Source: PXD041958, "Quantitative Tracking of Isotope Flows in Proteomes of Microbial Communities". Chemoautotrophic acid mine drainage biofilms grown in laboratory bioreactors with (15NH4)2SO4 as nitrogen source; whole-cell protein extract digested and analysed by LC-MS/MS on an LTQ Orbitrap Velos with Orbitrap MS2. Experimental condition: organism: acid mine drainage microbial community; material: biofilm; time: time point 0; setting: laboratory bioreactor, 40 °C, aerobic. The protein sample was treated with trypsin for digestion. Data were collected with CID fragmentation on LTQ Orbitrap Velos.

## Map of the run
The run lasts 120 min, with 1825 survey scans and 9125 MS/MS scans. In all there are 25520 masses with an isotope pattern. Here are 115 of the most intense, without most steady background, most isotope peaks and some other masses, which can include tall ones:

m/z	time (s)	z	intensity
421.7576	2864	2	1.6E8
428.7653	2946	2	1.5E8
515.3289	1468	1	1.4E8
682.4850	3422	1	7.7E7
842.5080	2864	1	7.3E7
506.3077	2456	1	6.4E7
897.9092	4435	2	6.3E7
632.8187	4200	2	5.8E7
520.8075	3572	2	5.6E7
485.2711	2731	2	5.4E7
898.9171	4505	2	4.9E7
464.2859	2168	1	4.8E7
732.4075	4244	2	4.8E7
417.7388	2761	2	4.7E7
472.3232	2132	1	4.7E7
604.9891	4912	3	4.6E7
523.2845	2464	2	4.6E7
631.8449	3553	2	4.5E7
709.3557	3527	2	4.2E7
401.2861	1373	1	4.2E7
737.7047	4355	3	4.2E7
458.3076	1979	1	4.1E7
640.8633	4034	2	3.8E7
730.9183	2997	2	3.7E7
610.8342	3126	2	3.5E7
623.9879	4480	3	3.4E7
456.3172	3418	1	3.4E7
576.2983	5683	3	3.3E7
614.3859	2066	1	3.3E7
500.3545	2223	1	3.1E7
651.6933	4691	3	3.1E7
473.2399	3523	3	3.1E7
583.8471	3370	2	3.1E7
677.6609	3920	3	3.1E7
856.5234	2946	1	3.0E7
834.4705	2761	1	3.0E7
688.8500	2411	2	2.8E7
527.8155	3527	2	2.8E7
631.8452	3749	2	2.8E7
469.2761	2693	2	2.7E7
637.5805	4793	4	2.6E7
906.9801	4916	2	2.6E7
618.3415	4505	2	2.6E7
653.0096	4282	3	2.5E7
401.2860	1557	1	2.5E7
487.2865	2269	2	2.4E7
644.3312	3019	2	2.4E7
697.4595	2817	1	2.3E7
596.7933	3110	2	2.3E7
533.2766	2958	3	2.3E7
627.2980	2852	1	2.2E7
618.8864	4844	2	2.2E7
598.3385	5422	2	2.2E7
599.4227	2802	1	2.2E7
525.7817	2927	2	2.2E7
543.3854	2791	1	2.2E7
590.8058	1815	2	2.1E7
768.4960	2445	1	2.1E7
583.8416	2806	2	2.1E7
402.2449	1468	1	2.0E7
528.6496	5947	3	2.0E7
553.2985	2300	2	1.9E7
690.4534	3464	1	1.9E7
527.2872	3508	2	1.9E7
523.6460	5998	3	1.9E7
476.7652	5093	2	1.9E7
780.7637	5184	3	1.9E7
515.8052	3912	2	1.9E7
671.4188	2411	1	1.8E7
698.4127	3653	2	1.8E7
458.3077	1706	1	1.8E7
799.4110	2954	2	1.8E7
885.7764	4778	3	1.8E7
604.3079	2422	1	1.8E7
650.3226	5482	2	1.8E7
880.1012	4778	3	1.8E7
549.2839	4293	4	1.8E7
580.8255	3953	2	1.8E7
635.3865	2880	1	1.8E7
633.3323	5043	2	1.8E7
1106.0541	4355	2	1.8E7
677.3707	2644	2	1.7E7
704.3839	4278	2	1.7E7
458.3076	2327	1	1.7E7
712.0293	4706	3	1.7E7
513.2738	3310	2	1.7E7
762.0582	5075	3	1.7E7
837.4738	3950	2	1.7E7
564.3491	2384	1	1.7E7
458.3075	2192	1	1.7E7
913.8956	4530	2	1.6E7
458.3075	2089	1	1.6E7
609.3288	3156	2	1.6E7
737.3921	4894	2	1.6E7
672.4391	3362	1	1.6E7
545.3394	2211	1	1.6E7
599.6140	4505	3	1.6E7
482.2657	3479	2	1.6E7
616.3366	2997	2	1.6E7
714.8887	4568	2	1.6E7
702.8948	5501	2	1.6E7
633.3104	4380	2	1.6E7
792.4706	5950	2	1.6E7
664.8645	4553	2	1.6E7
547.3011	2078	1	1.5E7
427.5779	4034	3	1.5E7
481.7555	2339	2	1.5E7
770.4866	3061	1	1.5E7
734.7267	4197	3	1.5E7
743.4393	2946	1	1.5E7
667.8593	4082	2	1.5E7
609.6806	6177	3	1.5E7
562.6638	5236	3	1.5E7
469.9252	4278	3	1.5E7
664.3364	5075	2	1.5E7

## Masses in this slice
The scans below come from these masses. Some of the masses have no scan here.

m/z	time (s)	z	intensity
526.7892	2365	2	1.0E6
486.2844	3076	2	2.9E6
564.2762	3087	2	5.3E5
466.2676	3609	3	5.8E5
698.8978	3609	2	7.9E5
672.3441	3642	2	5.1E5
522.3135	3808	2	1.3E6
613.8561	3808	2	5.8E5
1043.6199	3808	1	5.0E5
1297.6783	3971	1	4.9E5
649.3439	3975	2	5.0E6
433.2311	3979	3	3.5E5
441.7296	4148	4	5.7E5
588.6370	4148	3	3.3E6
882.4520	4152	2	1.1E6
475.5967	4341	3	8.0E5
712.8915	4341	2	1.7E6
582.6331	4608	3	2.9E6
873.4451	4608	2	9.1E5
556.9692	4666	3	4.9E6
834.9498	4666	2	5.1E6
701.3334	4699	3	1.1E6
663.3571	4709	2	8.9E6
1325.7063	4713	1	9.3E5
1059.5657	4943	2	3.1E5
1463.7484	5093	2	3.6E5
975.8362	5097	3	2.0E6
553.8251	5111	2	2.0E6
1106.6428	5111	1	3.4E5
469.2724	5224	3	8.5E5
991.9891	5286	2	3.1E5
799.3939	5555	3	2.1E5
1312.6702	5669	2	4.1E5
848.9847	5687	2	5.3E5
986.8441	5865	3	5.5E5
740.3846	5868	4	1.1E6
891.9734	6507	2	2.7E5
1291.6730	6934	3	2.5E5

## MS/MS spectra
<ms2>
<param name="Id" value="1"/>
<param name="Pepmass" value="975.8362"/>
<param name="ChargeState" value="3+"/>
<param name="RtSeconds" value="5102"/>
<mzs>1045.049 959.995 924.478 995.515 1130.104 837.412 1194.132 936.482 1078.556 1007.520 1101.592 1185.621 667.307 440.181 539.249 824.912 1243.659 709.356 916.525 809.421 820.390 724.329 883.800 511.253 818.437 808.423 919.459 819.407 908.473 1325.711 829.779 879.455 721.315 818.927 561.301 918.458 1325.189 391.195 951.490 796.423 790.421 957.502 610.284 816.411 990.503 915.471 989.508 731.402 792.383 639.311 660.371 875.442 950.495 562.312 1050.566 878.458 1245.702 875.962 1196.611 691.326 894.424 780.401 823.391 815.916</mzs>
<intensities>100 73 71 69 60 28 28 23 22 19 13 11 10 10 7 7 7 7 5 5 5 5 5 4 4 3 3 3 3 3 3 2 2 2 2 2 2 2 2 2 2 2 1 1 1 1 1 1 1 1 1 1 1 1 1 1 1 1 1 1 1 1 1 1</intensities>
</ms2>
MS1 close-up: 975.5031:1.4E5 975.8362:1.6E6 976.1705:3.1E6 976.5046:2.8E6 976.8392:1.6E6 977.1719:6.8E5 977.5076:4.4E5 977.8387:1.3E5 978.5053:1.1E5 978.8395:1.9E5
Suggested sequence: FEYVQGIVAAPDGTLYVADTGNDLIRK
Probability: 90%
Explained peaks:
ion	m/z
y8	916.525
y15 2+	818.437
y17 2+	924.478
y18 2+	959.995
y19 2+	995.515
y20 2+	1045.049
y21 2+	1101.592
y22 2+	1130.104
y23 2+	1194.132
y24 2+	1243.659
y25 2+	1325.189
y25 3+	883.800
b3	440.181
b4	539.249
b5	667.307
b6	724.329
b7	837.412
b8	936.482
b9	1007.520
b10	1078.556
y17-H2O 2+	915.471
y18-NH3 2+	951.490
y23-NH3 2+	1185.621
b7-H2O	819.407
b7-NH3	820.390
b8-NH3	919.459
b9-H2O	989.508
a4	511.253
a5	639.311
a7	809.421
a10	1050.566
int(YVQ)	391.195

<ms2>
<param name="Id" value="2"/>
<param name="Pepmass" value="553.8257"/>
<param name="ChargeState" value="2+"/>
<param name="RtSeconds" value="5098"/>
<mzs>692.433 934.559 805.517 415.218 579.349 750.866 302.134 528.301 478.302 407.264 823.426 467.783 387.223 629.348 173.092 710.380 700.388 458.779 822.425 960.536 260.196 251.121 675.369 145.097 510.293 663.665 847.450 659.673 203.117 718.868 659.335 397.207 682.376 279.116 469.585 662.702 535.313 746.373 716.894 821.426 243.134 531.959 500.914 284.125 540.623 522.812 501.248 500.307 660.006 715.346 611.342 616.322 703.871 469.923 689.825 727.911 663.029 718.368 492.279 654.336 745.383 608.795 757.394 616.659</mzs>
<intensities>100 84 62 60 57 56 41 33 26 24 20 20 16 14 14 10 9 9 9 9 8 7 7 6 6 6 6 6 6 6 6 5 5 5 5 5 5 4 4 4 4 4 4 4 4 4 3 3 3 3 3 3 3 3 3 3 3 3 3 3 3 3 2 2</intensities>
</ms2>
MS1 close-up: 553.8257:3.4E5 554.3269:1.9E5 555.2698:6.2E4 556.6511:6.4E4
Suggested sequence: TAEIITAFLK
Probability: 99%
Explained peaks:
ion	m/z
y2	260.196
y3	407.264
y4	478.302
y5	579.349
y6	692.433
y7	805.517
y8	934.559
y8 2+	467.783
b2	173.092
b3	302.134
b4	415.218
b5	528.301
b6	629.348
b7	700.388
b8	847.450
b9	960.536
y8-H2O 2+	458.779
b3-H2O	284.125
b4-H2O	397.207
b5-H2O	510.293
b6-H2O	611.342
b7-H2O	682.376
a2	145.097
a4	387.223
a5	500.307
int(EI)	243.134

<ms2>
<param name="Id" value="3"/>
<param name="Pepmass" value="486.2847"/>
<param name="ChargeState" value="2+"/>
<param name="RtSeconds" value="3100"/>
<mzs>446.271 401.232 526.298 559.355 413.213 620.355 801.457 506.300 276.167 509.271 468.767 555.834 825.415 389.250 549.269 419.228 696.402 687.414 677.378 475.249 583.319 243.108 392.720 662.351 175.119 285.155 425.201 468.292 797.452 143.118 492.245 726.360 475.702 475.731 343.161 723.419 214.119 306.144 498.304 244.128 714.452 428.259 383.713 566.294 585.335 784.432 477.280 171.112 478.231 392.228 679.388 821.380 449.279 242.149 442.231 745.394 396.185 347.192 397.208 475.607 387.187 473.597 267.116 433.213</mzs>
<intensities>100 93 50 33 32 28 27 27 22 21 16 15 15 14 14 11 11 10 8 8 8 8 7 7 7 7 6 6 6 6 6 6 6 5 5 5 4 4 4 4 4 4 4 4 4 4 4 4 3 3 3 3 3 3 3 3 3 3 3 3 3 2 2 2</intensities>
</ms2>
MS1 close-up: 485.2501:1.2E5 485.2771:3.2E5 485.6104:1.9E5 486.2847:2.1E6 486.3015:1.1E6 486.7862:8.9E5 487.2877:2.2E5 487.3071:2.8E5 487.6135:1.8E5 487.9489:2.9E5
Suggested sequence: GINQIGLTR
Probability: 99%
Explained peaks:
ion	m/z
y1	175.119
y2	276.167
y3	389.250
y4	446.271
y5	559.355
y6	687.414
y7	801.457
y7 2+	401.232
b2	171.112
b3	285.155
b4	413.213
b5	526.298
b6	583.319
b7	696.402
b8	797.452
y4-H2O	428.259
y7-NH3	784.432
y7-H2O 2+	392.228
y7-NH3 2+	392.720
b4-NH3	396.185
b5-NH3	509.271
b6-NH3	566.294
a2	143.118
a5	498.304
precursor-H2O 2+	477.280
int(QI)	242.149
int(NQ)	243.108

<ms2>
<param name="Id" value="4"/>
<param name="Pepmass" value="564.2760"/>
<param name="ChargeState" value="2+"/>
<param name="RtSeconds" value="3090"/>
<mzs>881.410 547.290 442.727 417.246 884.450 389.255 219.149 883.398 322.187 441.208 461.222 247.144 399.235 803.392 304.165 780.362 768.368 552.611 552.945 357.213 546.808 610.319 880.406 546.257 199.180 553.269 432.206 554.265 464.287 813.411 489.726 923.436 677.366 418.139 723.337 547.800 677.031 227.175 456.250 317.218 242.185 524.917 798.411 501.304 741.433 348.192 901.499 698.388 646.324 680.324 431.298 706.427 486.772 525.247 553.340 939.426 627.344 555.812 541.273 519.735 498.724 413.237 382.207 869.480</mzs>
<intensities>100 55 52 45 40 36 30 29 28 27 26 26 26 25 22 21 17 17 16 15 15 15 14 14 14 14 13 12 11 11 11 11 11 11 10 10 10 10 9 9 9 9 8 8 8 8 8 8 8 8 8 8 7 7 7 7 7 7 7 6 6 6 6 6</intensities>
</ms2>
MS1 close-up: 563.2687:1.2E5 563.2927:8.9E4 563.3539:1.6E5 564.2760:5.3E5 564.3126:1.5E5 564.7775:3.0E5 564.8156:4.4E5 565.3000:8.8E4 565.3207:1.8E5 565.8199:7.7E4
Suggested sequence: FVTGGPHGDAGL
Probability: 99%
Explained peaks:
ion	m/z
y5	432.206
y8	723.337
y9	780.362
y10	881.410
y10 2+	441.208
b2	247.144
b3	348.192
b10	939.426
b11 2+	498.724
b6-H2O	541.273
b11-H2O 2+	489.726
a2	219.149

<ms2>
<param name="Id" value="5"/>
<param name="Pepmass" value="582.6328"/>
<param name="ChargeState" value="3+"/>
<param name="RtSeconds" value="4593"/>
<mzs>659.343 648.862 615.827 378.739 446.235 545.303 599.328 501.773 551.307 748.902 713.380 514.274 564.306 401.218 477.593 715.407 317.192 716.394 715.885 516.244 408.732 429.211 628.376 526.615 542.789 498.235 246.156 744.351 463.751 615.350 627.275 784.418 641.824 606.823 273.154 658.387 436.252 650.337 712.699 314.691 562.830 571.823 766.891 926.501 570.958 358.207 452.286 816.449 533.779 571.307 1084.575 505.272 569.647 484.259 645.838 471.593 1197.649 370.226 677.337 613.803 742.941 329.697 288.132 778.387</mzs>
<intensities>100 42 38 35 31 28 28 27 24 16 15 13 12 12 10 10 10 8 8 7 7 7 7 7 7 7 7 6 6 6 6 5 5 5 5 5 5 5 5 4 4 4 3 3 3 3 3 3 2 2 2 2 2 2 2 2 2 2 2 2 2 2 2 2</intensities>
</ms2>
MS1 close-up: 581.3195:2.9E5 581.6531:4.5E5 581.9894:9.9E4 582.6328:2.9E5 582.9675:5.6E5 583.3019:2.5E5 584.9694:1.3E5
Suggested sequence: (pyro)-QGFLSEVMDKPEKVR
Probability: 99%
Explained peaks:
ion	m/z
y5	628.376
y5 2+	314.691
y6 2+	378.739
y7 2+	436.252
y8 2+	501.773
y9 2+	551.307
y10 2+	615.827
y11 2+	659.343
y12 2+	715.885
y12 3+	477.593
y13 3+	526.615
b4	429.211
b5	516.244
b7	744.351
y6-NH3 2+	370.226
y9-NH3	1084.575
y9-NH3 2+	542.789
y10-H2O 2+	606.823
y11-H2O 2+	650.337
b5-H2O	498.235
b6-H2O	627.275
a3	288.132
a4	401.218

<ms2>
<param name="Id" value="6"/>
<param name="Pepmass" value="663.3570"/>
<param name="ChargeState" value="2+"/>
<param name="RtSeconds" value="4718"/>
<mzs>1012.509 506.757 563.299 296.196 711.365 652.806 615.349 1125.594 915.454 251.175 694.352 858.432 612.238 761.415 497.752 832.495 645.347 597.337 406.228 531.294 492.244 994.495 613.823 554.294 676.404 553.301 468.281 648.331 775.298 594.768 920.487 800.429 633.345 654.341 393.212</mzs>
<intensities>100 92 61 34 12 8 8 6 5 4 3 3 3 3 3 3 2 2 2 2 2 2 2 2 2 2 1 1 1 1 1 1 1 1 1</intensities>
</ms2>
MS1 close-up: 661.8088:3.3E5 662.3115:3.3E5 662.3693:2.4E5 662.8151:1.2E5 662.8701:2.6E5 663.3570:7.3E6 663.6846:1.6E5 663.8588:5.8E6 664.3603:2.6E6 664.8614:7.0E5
Suggested sequence: VTLPGFGTFSTAK
Probability: 99%
Explained peaks:
ion	m/z
y4	406.228
y5	553.301
y6	654.341
y7	711.365
y8	858.432
y9	915.454
y10	1012.509
y10 2+	506.757
y11	1125.594
y11 2+	563.299
y12 2+	613.823
b5	468.281
b6	615.349
b9	920.487
y10-H2O	994.495
y10-H2O 2+	497.752
y11-H2O 2+	554.294
b3-H2O	296.196
b6-H2O	597.337

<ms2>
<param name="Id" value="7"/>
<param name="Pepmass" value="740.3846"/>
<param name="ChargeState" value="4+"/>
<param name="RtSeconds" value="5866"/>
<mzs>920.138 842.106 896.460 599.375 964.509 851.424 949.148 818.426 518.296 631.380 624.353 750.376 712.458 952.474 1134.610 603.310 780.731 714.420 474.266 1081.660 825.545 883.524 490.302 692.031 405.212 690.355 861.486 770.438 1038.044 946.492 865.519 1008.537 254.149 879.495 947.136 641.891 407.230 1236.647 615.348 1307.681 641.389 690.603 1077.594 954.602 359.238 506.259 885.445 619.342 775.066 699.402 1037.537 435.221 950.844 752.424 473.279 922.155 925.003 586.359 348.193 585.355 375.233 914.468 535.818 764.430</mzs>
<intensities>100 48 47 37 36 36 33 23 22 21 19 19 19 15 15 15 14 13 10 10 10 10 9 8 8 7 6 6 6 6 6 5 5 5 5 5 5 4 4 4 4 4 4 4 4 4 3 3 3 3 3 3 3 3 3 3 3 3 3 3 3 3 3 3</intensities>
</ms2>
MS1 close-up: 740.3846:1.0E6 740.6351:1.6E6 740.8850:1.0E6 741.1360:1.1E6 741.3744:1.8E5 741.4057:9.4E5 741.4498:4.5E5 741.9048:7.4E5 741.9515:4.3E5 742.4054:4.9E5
Suggested sequence: LSAYALEHPEASYEDLVTLIRPDLSR
Probability: 90%
Explained peaks:
ion	m/z
y3	375.233
y9 2+	535.818
y10 2+	585.355
y11 2+	641.891
y12 2+	699.402
y18 2+	1037.537
y18 3+	692.031
y20 3+	780.731
y21 3+	818.426
y22 3+	842.106
y23 3+	896.460
y24 3+	920.138
y24 4+	690.355
y25 3+	949.148
b4	435.221
b5	506.259
b6	619.342
b8	885.445
b3-H2O	254.149
a4	407.230
int(YAL)	348.193
y24 4+ 13C	690.603
y18 2+ 13C	1038.044

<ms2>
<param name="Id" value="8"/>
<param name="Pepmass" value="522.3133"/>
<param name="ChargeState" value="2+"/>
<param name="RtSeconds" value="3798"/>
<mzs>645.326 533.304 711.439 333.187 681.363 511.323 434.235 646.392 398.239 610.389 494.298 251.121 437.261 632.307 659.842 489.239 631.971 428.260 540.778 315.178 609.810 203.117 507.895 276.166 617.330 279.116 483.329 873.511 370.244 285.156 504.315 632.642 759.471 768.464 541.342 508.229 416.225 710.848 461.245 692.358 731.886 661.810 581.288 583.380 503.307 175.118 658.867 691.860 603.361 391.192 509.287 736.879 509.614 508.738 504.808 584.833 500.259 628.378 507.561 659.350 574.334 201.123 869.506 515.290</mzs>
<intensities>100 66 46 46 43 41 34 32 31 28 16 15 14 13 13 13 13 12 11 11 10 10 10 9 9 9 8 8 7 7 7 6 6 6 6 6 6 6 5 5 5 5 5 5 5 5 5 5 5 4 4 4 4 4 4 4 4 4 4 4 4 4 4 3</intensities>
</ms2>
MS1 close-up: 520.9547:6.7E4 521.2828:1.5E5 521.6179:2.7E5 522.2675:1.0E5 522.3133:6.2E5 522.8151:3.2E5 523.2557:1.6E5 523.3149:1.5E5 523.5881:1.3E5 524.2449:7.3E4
Suggested sequence: GINLIVTGTR
Probability: 99%
Explained peaks:
ion	m/z
y1	175.118
y2	276.166
y3	333.187
y4	434.235
y5	533.304
y6	646.392
y7	759.471
y8	873.511
y8 2+	437.261
b3	285.156
b4	398.239
b5	511.323
b6	610.389
b7	711.439
b8	768.464
b9	869.506
y3-H2O	315.178
y4-H2O	416.225
y5-H2O	515.290
y6-H2O	628.378
y8-H2O 2+	428.260
b5-NH3	494.298
a4	370.244
a5	483.329
int(VT)	201.123

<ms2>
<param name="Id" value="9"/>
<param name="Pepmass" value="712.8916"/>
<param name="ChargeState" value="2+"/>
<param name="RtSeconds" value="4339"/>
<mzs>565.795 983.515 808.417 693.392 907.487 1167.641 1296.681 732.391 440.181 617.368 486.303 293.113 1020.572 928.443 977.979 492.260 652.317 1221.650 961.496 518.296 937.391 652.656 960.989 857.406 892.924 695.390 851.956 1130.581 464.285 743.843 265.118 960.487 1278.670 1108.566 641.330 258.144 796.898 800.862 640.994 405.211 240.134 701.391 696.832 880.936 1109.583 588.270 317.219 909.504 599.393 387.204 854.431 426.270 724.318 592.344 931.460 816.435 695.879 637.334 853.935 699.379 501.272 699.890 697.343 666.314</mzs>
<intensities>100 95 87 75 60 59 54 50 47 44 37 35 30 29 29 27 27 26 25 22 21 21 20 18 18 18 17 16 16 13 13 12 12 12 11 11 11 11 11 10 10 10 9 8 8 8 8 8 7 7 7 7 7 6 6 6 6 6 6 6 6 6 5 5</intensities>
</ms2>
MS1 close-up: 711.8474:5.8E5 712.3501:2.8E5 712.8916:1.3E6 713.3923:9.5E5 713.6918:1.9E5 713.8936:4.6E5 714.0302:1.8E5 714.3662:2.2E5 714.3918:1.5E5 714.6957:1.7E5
Suggested sequence: KEFLVDTQFLGK
Probability: 99%
Explained peaks:
ion	m/z
y3	317.219
y4	464.285
y5	592.344
y6	693.392
y7	808.417
y8	907.487
y9	1020.572
y10	1167.641
y11	1296.681
b2	258.144
b3	405.211
b4	518.296
b5	617.368
b6	732.391
b8	961.496
b9	1108.566
b10	1221.650
b11	1278.670
b2-H2O	240.134
b3-H2O	387.204
b4-NH3	501.272

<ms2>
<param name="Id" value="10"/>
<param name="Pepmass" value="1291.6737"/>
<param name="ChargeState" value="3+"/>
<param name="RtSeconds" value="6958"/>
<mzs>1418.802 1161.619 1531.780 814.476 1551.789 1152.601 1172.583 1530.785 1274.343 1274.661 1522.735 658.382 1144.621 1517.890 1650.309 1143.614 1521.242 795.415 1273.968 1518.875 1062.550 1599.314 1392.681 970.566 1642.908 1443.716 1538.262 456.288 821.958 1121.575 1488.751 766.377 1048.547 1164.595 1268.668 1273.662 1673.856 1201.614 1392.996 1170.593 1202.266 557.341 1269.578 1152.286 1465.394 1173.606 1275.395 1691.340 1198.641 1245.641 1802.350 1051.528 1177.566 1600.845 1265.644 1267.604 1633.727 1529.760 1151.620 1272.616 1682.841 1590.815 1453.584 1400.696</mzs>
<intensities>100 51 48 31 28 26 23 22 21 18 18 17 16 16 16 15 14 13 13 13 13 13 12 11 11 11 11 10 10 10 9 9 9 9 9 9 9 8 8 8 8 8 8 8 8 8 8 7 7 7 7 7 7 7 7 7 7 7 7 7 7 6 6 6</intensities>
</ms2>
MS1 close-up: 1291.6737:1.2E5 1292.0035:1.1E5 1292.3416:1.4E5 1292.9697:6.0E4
Suggested sequence: AWVNPQVFLDGGPAVTLNGGSM(ox)PLYADIGVGVTTPLAR via the M+3 peak
Probability: 45%
Other candidates: AWVNPQVFLDGGPAVTLN(deam)GGSM(ox)PLYADIGVGVTTPLAR via the M+2 peak (10%)
A deamidated peptide is hard to tell from a heavier isotope of the unmodified one.
Explained peaks (best match):
ion	m/z
y4	456.288
y5	557.341
y6	658.382
y8	814.476
y10	970.566
y16	1642.908
y16 2+	821.958
b7	795.415
b10	1170.593
b15	1551.789
y31-NH3 2+	1529.760
b12-NH3	1267.604

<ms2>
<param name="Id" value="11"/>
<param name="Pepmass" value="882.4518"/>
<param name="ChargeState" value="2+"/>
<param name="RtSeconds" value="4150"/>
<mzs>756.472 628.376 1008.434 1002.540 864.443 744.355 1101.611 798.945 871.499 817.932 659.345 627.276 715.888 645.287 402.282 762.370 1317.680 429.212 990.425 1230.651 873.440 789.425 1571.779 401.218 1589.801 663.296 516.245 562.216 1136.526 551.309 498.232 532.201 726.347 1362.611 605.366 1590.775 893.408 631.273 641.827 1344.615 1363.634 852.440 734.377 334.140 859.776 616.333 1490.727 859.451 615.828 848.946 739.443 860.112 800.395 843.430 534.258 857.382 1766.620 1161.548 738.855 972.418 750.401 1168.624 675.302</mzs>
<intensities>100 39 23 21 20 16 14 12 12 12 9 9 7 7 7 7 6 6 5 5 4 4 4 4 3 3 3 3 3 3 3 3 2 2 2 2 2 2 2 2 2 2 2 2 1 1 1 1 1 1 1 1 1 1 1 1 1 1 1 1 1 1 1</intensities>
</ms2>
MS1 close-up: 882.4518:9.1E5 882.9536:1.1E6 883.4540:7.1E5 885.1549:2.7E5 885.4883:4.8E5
Compared with scan 5, the neutral mass is about 18.01 Da heavier. Shared peaks include that scan's y5, y9 2+, y10 2+, y11 2+ and y12 2+. Moved by the same mass: scan 5's b5 to 534.258, b7 to 762.370.
Suggested sequence: Q(deam)GFLSEVMDKPEKVR
Probability: 99%
Explained peaks:
ion	m/z
y3	402.282
y5	628.376
y6	756.472
y7	871.499
y8	1002.540
y9	1101.611
y9 2+	551.309
y10	1230.651
y10 2+	615.828
y11	1317.680
y11 2+	659.345
y12 2+	715.888
y13 2+	789.425
y14 2+	817.932
b3	334.140
b5	534.258
b6	663.296
b7	762.370
b8	893.408
b9	1008.434
b10	1136.526
b12	1362.611
b13	1490.727
b14	1589.801
y6-NH3	739.443
b4-H2O	429.212
b5-H2O	516.245
b6-H2O	645.287
b7-H2O	744.355
b9-H2O	990.425
b12-H2O	1344.615
b14-H2O	1571.779
a7	734.377
precursor-H2O 2+	873.440
y10 2+ 13C	616.333

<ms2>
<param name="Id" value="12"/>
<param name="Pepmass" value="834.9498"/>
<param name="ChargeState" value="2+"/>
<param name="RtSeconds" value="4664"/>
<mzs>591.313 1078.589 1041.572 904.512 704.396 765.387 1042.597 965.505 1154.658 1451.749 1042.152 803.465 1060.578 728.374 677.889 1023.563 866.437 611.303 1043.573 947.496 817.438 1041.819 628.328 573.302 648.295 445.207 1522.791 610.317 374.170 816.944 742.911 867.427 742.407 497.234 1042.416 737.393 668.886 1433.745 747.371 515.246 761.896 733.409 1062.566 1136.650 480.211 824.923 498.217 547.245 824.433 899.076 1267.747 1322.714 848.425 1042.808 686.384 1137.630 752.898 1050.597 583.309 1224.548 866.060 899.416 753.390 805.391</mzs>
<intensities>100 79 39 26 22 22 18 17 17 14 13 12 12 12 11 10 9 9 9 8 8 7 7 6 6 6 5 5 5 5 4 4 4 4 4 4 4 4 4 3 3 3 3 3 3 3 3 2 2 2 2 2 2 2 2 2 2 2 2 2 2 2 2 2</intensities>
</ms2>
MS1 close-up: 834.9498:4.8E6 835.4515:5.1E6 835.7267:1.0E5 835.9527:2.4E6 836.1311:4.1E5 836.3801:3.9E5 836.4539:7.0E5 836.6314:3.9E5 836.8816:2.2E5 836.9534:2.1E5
Suggested sequence: ANESLLHTVIPFQ(deam)AK
Probability: 98%
Explained peaks:
ion	m/z
y5	591.313
y6	704.396
y7	803.465
y8	904.512
y9	1041.572
y10	1154.658
y11	1267.747
y12 2+	677.889
y13 2+	742.407
b5	515.246
b6	628.328
b7	765.387
b8	866.437
b9	965.505
b10	1078.589
b12	1322.714
b13	1451.749
b14	1522.791
b14 2+	761.896
y9-H2O	1023.563
y10-H2O	1136.650
y10-NH3	1137.630
y12-H2O 2+	668.886
y13-H2O 2+	733.409
b5-H2O	497.234
b5-NH3	498.217
b6-H2O	610.317
b6-NH3	611.303
b7-H2O	747.371
b8-H2O	848.425
b9-H2O	947.496
b10-H2O	1060.578
b13-H2O	1433.745
b14-H2O 2+	752.898
b14-NH3 2+	753.390
a7	737.393
a10	1050.597
int(PFQ(deam))	374.170
int(PFQ(deam)A)	445.207
y13 2+ 13C	742.911

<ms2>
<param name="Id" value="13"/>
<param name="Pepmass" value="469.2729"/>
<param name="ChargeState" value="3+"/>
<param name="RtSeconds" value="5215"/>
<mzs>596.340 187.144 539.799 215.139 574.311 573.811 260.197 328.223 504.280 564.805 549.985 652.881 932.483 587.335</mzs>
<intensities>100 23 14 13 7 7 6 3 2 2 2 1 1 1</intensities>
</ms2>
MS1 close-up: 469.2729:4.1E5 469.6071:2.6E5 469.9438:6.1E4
Suggested sequence: TLLATFIRDDLK
Probability: 90%
Explained peaks:
ion	m/z
y2	260.197
y8 2+	504.280
y9 2+	539.799
y10 2+	596.340
y11 2+	652.881
b2	215.139
b3	328.223
b10 2+	573.811
y10-H2O 2+	587.335
b10-H2O 2+	564.805
a2	187.144
b10 2+ 13C	574.311

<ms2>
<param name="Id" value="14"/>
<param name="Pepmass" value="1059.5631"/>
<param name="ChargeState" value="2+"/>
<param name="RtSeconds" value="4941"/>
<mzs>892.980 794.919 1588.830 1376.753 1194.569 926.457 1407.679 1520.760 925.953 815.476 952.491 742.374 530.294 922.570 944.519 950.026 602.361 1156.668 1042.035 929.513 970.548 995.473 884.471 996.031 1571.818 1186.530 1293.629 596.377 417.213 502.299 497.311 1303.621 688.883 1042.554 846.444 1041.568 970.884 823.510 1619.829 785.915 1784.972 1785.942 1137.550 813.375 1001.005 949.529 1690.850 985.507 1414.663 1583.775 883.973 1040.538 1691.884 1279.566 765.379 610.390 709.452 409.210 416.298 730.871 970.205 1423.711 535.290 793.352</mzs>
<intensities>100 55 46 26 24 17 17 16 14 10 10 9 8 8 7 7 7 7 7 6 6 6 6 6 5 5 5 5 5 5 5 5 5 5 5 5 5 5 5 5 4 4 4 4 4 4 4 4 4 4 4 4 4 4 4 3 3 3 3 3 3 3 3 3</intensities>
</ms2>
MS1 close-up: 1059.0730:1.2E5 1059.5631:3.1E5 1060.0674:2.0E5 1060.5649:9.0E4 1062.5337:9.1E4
Suggested sequence: YGIPVPDGYVIENVGELRK
Probability: 99%
Explained peaks:
ion	m/z
y3	416.298
y5	602.361
y7	815.476
y8	944.519
y10	1156.668
y12	1376.753
y12 2+	688.883
y14	1588.830
y14 2+	794.919
y16	1784.972
y16 2+	892.980
y17 2+	949.529
b5	530.294
b7	742.374
y14-NH3	1571.818
y14-H2O 2+	785.915
y16-H2O 2+	883.973
y16-NH3 2+	884.471
a5	502.299
int(PVPD)	409.210
y17 2+ 13C	950.026

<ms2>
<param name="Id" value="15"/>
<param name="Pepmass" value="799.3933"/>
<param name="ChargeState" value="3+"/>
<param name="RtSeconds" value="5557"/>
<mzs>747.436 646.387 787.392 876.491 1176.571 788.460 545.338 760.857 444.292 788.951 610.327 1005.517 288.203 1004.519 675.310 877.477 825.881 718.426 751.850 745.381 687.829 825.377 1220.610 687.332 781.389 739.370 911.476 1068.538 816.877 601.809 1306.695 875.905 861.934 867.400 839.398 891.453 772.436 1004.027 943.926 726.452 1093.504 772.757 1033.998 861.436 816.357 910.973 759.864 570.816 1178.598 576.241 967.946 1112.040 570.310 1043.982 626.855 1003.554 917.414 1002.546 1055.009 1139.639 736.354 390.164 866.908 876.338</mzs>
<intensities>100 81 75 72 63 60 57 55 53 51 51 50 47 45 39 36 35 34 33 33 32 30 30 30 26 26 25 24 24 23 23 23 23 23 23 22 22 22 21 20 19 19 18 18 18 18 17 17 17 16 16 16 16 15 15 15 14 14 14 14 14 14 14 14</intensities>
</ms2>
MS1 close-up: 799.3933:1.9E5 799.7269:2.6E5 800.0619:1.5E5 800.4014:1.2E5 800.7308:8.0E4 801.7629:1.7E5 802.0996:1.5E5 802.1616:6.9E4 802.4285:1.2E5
Suggested sequence: YPEWVKEMLGGTEETTTGVIR
Probability: 99%
Explained peaks:
ion	m/z
y2	288.203
y4	444.292
y5	545.338
y6	646.387
y7	747.436
y8	876.491
y9	1005.517
y12	1220.610
y16 2+	861.436
y17 2+	910.973
y18 2+	1004.027
y19 2+	1068.538
b3	390.164
b4	576.241
b5	675.310
b9	1176.571
b13 2+	760.857
b14 2+	825.377
b15 2+	875.905
b19 2+	1055.009
y12-H2O 2+	601.809
b12-H2O 2+	687.332
b12-NH3 2+	687.829
b13-H2O 2+	751.850
b14-NH3 2+	816.877
b15-H2O 2+	866.908
b15-NH3 2+	867.400
b16-H2O 2+	917.414
b17-H2O 2+	967.946
b14 2+ 13C	825.881
y16 2+ 13C	861.934
y17 2+ 13C	911.476

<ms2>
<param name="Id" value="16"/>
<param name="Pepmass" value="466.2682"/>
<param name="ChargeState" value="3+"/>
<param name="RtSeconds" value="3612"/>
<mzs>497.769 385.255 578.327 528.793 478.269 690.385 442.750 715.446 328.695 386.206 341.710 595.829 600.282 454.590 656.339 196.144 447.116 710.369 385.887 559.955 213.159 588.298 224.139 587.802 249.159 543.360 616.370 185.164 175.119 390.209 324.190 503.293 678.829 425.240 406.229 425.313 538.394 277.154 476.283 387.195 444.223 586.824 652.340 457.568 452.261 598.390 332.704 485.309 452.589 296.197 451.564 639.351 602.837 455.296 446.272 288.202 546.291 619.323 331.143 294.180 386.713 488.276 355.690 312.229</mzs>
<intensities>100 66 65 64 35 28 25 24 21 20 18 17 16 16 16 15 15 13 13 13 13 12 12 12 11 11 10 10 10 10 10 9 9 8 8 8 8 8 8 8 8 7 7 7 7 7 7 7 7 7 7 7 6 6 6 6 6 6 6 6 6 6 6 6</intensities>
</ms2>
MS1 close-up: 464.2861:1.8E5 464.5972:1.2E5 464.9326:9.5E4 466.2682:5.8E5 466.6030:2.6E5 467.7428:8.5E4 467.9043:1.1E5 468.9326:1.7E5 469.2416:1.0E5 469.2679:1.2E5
Suggested sequence: QLVTAIDRDPLR
Probability: 99%
Explained peaks:
ion	m/z
y1	175.119
y2	288.202
y3	385.255
y5 2+	328.695
y6 2+	386.206
y7 2+	442.750
y8 2+	478.269
y9 2+	528.793
y10 2+	578.327
y10 3+	385.887
y5-NH3	639.351
b2-H2O	224.139
b3-NH3	324.190
b4-NH3	425.240
b9-H2O 2+	497.769
b10-H2O 2+	546.291
b11-H2O 2+	602.837
int(LV-CO)	185.164
int(LV)	213.159

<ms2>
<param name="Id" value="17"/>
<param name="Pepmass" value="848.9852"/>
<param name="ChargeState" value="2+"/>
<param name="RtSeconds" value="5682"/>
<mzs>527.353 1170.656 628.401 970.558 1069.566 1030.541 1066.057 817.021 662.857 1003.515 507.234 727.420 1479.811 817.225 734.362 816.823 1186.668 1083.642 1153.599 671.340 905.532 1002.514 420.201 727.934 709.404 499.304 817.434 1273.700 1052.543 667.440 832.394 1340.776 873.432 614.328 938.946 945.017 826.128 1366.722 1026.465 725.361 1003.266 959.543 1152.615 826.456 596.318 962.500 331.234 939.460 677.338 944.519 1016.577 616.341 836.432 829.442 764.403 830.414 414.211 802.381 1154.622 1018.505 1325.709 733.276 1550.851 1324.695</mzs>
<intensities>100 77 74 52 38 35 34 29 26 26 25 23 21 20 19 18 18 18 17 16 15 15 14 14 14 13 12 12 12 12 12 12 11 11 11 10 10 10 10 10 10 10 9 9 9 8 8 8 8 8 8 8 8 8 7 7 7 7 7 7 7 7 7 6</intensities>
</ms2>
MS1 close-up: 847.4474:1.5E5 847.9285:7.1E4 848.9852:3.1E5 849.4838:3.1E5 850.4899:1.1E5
Suggested sequence: GWLGISIQ(deam)NVTPVIAK
Probability: 90%
Other candidates: GWLGISIQN(deam)VTPVIAK (5%)
Positional isomers that this scan does not fully resolve.
Explained peaks (best match):
ion	m/z
y3	331.234
y5	527.353
y6	628.401
y9	970.558
y10	1083.642
y11	1170.656
y13	1340.776
b4	414.211
b6	614.328
b7	727.420
b10	1069.566
b13	1366.722
b14	1479.811
b15	1550.851
b6-H2O	596.318
b7-H2O	709.404
b10-NH3	1052.543
b11-H2O	1152.615
b11-NH3	1153.599

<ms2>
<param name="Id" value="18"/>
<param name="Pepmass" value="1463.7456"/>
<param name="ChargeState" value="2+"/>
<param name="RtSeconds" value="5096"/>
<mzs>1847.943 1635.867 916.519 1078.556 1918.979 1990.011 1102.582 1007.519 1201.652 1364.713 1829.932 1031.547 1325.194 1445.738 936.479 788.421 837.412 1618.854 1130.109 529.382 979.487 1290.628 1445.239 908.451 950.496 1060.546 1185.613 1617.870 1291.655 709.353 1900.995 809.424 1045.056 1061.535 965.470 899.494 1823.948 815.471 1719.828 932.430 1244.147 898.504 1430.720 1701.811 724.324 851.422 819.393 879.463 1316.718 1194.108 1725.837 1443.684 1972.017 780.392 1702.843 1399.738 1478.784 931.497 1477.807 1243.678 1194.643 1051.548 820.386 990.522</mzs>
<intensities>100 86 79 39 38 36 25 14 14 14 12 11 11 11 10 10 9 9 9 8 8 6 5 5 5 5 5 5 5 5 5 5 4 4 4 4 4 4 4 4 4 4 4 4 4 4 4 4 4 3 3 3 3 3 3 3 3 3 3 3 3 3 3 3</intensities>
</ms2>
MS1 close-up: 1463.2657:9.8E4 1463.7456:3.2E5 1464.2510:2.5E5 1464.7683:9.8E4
Suggested sequence: FEYVQGIVAAPDGTLYVADTGNDLIRK via the M+1 peak
Probability: 99%
Explained peaks:
ion	m/z
y4	529.382
y7	815.471
y8	916.519
y9	1031.547
y10	1102.582
y11	1201.652
y12	1364.713
y13	1477.807
y15	1635.867
y17	1847.943
y18	1918.979
y19	1990.011
y20 2+	1045.056
y22 2+	1130.109
y25 2+	1325.194
b6	724.324
b7	837.412
b8	936.479
b9	1007.519
b10	1078.556
b12	1290.628
y8-H2O	898.504
y8-NH3	899.494
y15-H2O	1617.870
y15-NH3	1618.854
y15-H2O 2+	809.424
y17-H2O	1829.932
y19-H2O	1972.017
y23-NH3 2+	1185.613
b7-H2O	819.393
b7-NH3	820.386
b10-H2O	1060.546
b10-NH3	1061.535

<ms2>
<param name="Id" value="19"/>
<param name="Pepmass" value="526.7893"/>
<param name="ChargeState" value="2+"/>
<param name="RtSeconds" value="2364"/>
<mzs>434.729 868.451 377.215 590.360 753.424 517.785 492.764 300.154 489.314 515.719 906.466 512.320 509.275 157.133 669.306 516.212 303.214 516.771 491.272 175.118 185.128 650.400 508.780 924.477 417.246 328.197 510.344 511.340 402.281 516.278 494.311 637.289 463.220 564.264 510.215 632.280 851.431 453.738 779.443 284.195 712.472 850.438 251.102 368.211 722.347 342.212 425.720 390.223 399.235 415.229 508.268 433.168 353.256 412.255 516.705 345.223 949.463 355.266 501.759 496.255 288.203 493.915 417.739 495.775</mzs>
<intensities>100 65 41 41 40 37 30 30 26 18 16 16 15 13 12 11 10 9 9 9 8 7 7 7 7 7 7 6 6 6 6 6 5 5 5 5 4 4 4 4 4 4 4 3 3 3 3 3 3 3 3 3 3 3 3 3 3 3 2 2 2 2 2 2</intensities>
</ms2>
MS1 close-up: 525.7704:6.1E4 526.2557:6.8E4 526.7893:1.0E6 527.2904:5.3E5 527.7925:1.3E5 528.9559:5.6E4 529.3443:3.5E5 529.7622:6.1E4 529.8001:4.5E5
Suggested sequence: AIDYTSVRK
Probability: 99%
Explained peaks:
ion	m/z
y2	303.214
y3	402.281
y4	489.314
y5	590.360
y6	753.424
y6 2+	377.215
y7	868.451
y7 2+	434.729
y8 2+	491.272
b2	185.128
b3	300.154
b4	463.220
b5	564.264
b8	906.466
b8 2+	453.738
y6-H2O 2+	368.211
y7-H2O	850.438
y7-NH3	851.431
y7-H2O 2+	425.720
a2	157.133
precursor-H2O 2+	517.785

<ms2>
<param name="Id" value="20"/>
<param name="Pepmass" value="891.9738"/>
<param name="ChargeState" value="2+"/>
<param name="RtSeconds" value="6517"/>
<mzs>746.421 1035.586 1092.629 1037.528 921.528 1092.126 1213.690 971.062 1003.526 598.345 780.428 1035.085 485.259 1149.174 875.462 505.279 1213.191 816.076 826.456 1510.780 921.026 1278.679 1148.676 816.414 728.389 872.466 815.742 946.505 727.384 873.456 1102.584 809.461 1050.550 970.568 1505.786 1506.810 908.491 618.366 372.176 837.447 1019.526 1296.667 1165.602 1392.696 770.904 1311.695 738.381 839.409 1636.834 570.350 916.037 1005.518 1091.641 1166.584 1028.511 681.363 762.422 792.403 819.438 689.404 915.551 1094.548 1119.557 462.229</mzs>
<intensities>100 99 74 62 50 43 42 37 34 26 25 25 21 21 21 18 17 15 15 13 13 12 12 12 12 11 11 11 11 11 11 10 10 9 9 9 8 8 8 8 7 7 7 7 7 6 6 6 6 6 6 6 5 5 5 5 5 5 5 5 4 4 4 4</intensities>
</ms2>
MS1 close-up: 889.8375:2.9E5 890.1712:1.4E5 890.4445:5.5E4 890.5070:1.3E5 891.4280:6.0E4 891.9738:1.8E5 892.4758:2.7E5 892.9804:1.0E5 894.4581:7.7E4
Suggested sequence: GIFSYLVGAEGALNIMK
Probability: 99%
Explained peaks:
ion	m/z
y4	505.279
y5	618.366
y6	689.404
y7	746.421
y8	875.462
y9	946.505
y10	1003.526
y11	1102.584
b6	681.363
b7	780.428
b8	837.447
b9	908.491
b10	1037.528
b11	1094.548
b12	1165.602
b13	1278.679
b14	1392.696
b15	1505.786
b16	1636.834
b7-H2O	762.422
b8-H2O	819.438
b10-H2O	1019.526

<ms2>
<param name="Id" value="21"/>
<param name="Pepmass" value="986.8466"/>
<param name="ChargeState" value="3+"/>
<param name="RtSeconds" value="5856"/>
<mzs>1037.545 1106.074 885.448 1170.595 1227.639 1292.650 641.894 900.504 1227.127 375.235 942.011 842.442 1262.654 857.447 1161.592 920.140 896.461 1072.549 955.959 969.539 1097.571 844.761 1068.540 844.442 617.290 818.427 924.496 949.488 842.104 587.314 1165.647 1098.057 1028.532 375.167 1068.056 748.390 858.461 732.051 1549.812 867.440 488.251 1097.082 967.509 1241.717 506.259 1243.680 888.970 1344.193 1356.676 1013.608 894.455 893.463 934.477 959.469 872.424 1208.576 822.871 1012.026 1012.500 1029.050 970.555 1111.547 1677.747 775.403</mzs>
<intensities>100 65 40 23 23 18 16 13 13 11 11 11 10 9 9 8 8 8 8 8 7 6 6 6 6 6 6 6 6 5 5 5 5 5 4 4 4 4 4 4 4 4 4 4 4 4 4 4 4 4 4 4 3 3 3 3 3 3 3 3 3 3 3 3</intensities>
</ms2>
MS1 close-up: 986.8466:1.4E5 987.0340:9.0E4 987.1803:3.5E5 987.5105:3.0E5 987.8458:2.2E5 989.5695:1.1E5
Same neutral mass as scan 7, at another charge and at about the same time. Recurring here: that scan's b5, b8, y3, y11 2+, y18 2+, y23 3+ and y24 3+.
Suggested sequence: LSAYALEHPEASYEDLVTLIRPDLSR
Probability: 90%
Explained peaks:
ion	m/z
y3	375.235
y5	587.314
y11 2+	641.894
y15 2+	888.970
y16 2+	924.496
y18 2+	1037.545
y19 2+	1106.074
y20 2+	1170.595
y21 2+	1227.127
y22 2+	1262.654
y23 2+	1344.193
y23 3+	896.461
y24 3+	920.140
b5	506.259
b7	748.390
b8	885.448
b10	1111.547
b23 2+	1292.650
y18-H2O 2+	1028.532
y20-H2O 2+	1161.592
b5-H2O	488.251
b8-H2O	867.440
a8	857.447
y21 2+ 13C	1227.639

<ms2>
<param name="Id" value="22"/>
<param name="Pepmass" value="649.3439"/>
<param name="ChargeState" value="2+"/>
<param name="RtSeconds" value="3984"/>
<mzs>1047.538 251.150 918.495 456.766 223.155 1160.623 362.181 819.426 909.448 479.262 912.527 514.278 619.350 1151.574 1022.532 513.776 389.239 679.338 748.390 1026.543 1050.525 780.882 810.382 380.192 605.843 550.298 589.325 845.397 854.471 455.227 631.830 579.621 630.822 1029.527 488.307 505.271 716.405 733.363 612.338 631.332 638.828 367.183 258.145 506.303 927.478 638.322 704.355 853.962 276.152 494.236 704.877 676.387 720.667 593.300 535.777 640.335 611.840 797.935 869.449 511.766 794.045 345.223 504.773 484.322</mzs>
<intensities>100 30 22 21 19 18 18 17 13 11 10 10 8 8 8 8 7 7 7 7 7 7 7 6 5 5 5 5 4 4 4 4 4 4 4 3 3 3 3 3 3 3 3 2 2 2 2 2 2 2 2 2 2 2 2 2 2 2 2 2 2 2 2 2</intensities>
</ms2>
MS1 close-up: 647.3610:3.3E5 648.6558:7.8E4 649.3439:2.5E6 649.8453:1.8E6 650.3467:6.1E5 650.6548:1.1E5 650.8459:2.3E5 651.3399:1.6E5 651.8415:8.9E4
Suggested sequence: HIQ(deam)VAEMVLEK
Probability: 99%
Explained peaks:
ion	m/z
y2	276.152
y3	389.239
y4	488.307
y5	619.350
y6	748.390
y7	819.426
y8	918.495
y9	1047.538
y10	1160.623
b2	251.150
b3	380.192
b4	479.262
b5	550.298
b6	679.338
b7	810.382
b8	909.448
b8 2+	455.227
b9	1022.532
b9 2+	511.766
b10	1151.574
y2-H2O	258.145
y9-H2O	1029.527
b3-H2O	362.181
a2	223.155
precursor-H2O 2+	640.335

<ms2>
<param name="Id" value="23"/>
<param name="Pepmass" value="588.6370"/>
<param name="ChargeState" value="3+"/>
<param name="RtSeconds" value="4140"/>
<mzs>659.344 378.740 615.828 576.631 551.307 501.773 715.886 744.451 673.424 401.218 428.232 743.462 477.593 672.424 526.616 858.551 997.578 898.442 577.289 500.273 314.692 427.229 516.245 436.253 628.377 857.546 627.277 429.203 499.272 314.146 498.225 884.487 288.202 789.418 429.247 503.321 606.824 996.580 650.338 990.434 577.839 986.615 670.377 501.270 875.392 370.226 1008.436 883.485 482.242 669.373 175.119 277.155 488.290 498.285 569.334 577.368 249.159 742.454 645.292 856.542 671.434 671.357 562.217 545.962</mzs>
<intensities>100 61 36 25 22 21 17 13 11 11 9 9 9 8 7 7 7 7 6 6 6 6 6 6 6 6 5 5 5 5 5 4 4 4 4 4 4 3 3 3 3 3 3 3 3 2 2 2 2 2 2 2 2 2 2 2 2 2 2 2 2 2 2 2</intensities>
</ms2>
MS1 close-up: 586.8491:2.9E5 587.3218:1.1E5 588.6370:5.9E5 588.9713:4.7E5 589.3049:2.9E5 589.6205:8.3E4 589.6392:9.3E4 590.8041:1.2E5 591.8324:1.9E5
Same neutral mass as scan 11, at another charge and at about the same time. The peaks in common include scan 11's b9, y5, y9 2+, y10 2+, y11 2+, y12 2+ and y13 2+.
Suggested sequence: Q(deam)GFLSEVMDKPEKVR
Probability: 90%
Explained peaks:
ion	m/z
y1	175.119
y5	628.377
y5 2+	314.692
y6 2+	378.740
y7 2+	436.253
y8 2+	501.773
y9 2+	551.307
y10 2+	615.828
y11 2+	659.344
y12 2+	715.886
y12 3+	477.593
y13 2+	789.418
y13 3+	526.616
b9	1008.436
y6-NH3 2+	370.226
y10-H2O 2+	606.824
y11-H2O 2+	650.338
b5-H2O	516.245
b6-H2O	645.292
b8-H2O	875.392

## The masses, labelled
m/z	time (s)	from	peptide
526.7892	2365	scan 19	AIDYTSVRK
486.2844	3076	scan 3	GINQIGLTR
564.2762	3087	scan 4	FVTGGPHGDAGL
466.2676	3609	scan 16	QLVTAIDRDPLR
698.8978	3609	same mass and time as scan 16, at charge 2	QLVTAIDRDPLR
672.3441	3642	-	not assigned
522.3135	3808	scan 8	GINLIVTGTR
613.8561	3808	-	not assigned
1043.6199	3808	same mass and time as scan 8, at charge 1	GINLIVTGTR
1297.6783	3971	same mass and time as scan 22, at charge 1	HIQ(deam)VAEMVLEK
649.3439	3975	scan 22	HIQ(deam)VAEMVLEK
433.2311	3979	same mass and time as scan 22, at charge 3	HIQ(deam)VAEMVLEK
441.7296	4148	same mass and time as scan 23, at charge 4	Q(deam)GFLSEVMDKPEKVR
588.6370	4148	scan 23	Q(deam)GFLSEVMDKPEKVR
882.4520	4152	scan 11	Q(deam)GFLSEVMDKPEKVR
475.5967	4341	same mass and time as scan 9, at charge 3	KEFLVDTQFLGK
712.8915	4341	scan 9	KEFLVDTQFLGK
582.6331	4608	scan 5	(pyro)-QGFLSEVMDKPEKVR
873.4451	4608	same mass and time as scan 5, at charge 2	(pyro)-QGFLSEVMDKPEKVR
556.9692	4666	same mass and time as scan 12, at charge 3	ANESLLHTVIPFQ(deam)AK
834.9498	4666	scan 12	ANESLLHTVIPFQ(deam)AK
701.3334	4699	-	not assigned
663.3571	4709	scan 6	VTLPGFGTFSTAK
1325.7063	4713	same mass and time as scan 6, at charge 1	VTLPGFGTFSTAK
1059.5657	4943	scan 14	YGIPVPDGYVIENVGELRK
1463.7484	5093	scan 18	FEYVQGIVAAPDGTLYVADTGNDLIRK via the M+1 peak
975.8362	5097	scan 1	FEYVQGIVAAPDGTLYVADTGNDLIRK
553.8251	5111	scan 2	TAEIITAFLK
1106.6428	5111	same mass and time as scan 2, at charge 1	TAEIITAFLK
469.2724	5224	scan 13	TLLATFIRDDLK
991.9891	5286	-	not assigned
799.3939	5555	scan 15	YPEWVKEMLGGTEETTTGVIR
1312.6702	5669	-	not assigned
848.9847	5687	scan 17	GWLGISIQ(deam)NVTPVIAK (site uncertain)
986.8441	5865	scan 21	LSAYALEHPEASYEDLVTLIRPDLSR
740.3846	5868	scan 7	LSAYALEHPEASYEDLVTLIRPDLSR
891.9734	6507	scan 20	GIFSYLVGAEGALNIMK
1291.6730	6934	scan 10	AWVNPQVFLDGGPAVTLNGGSM(ox)PLYADIGVGVTTPLAR via the M+3 peak (only a guess)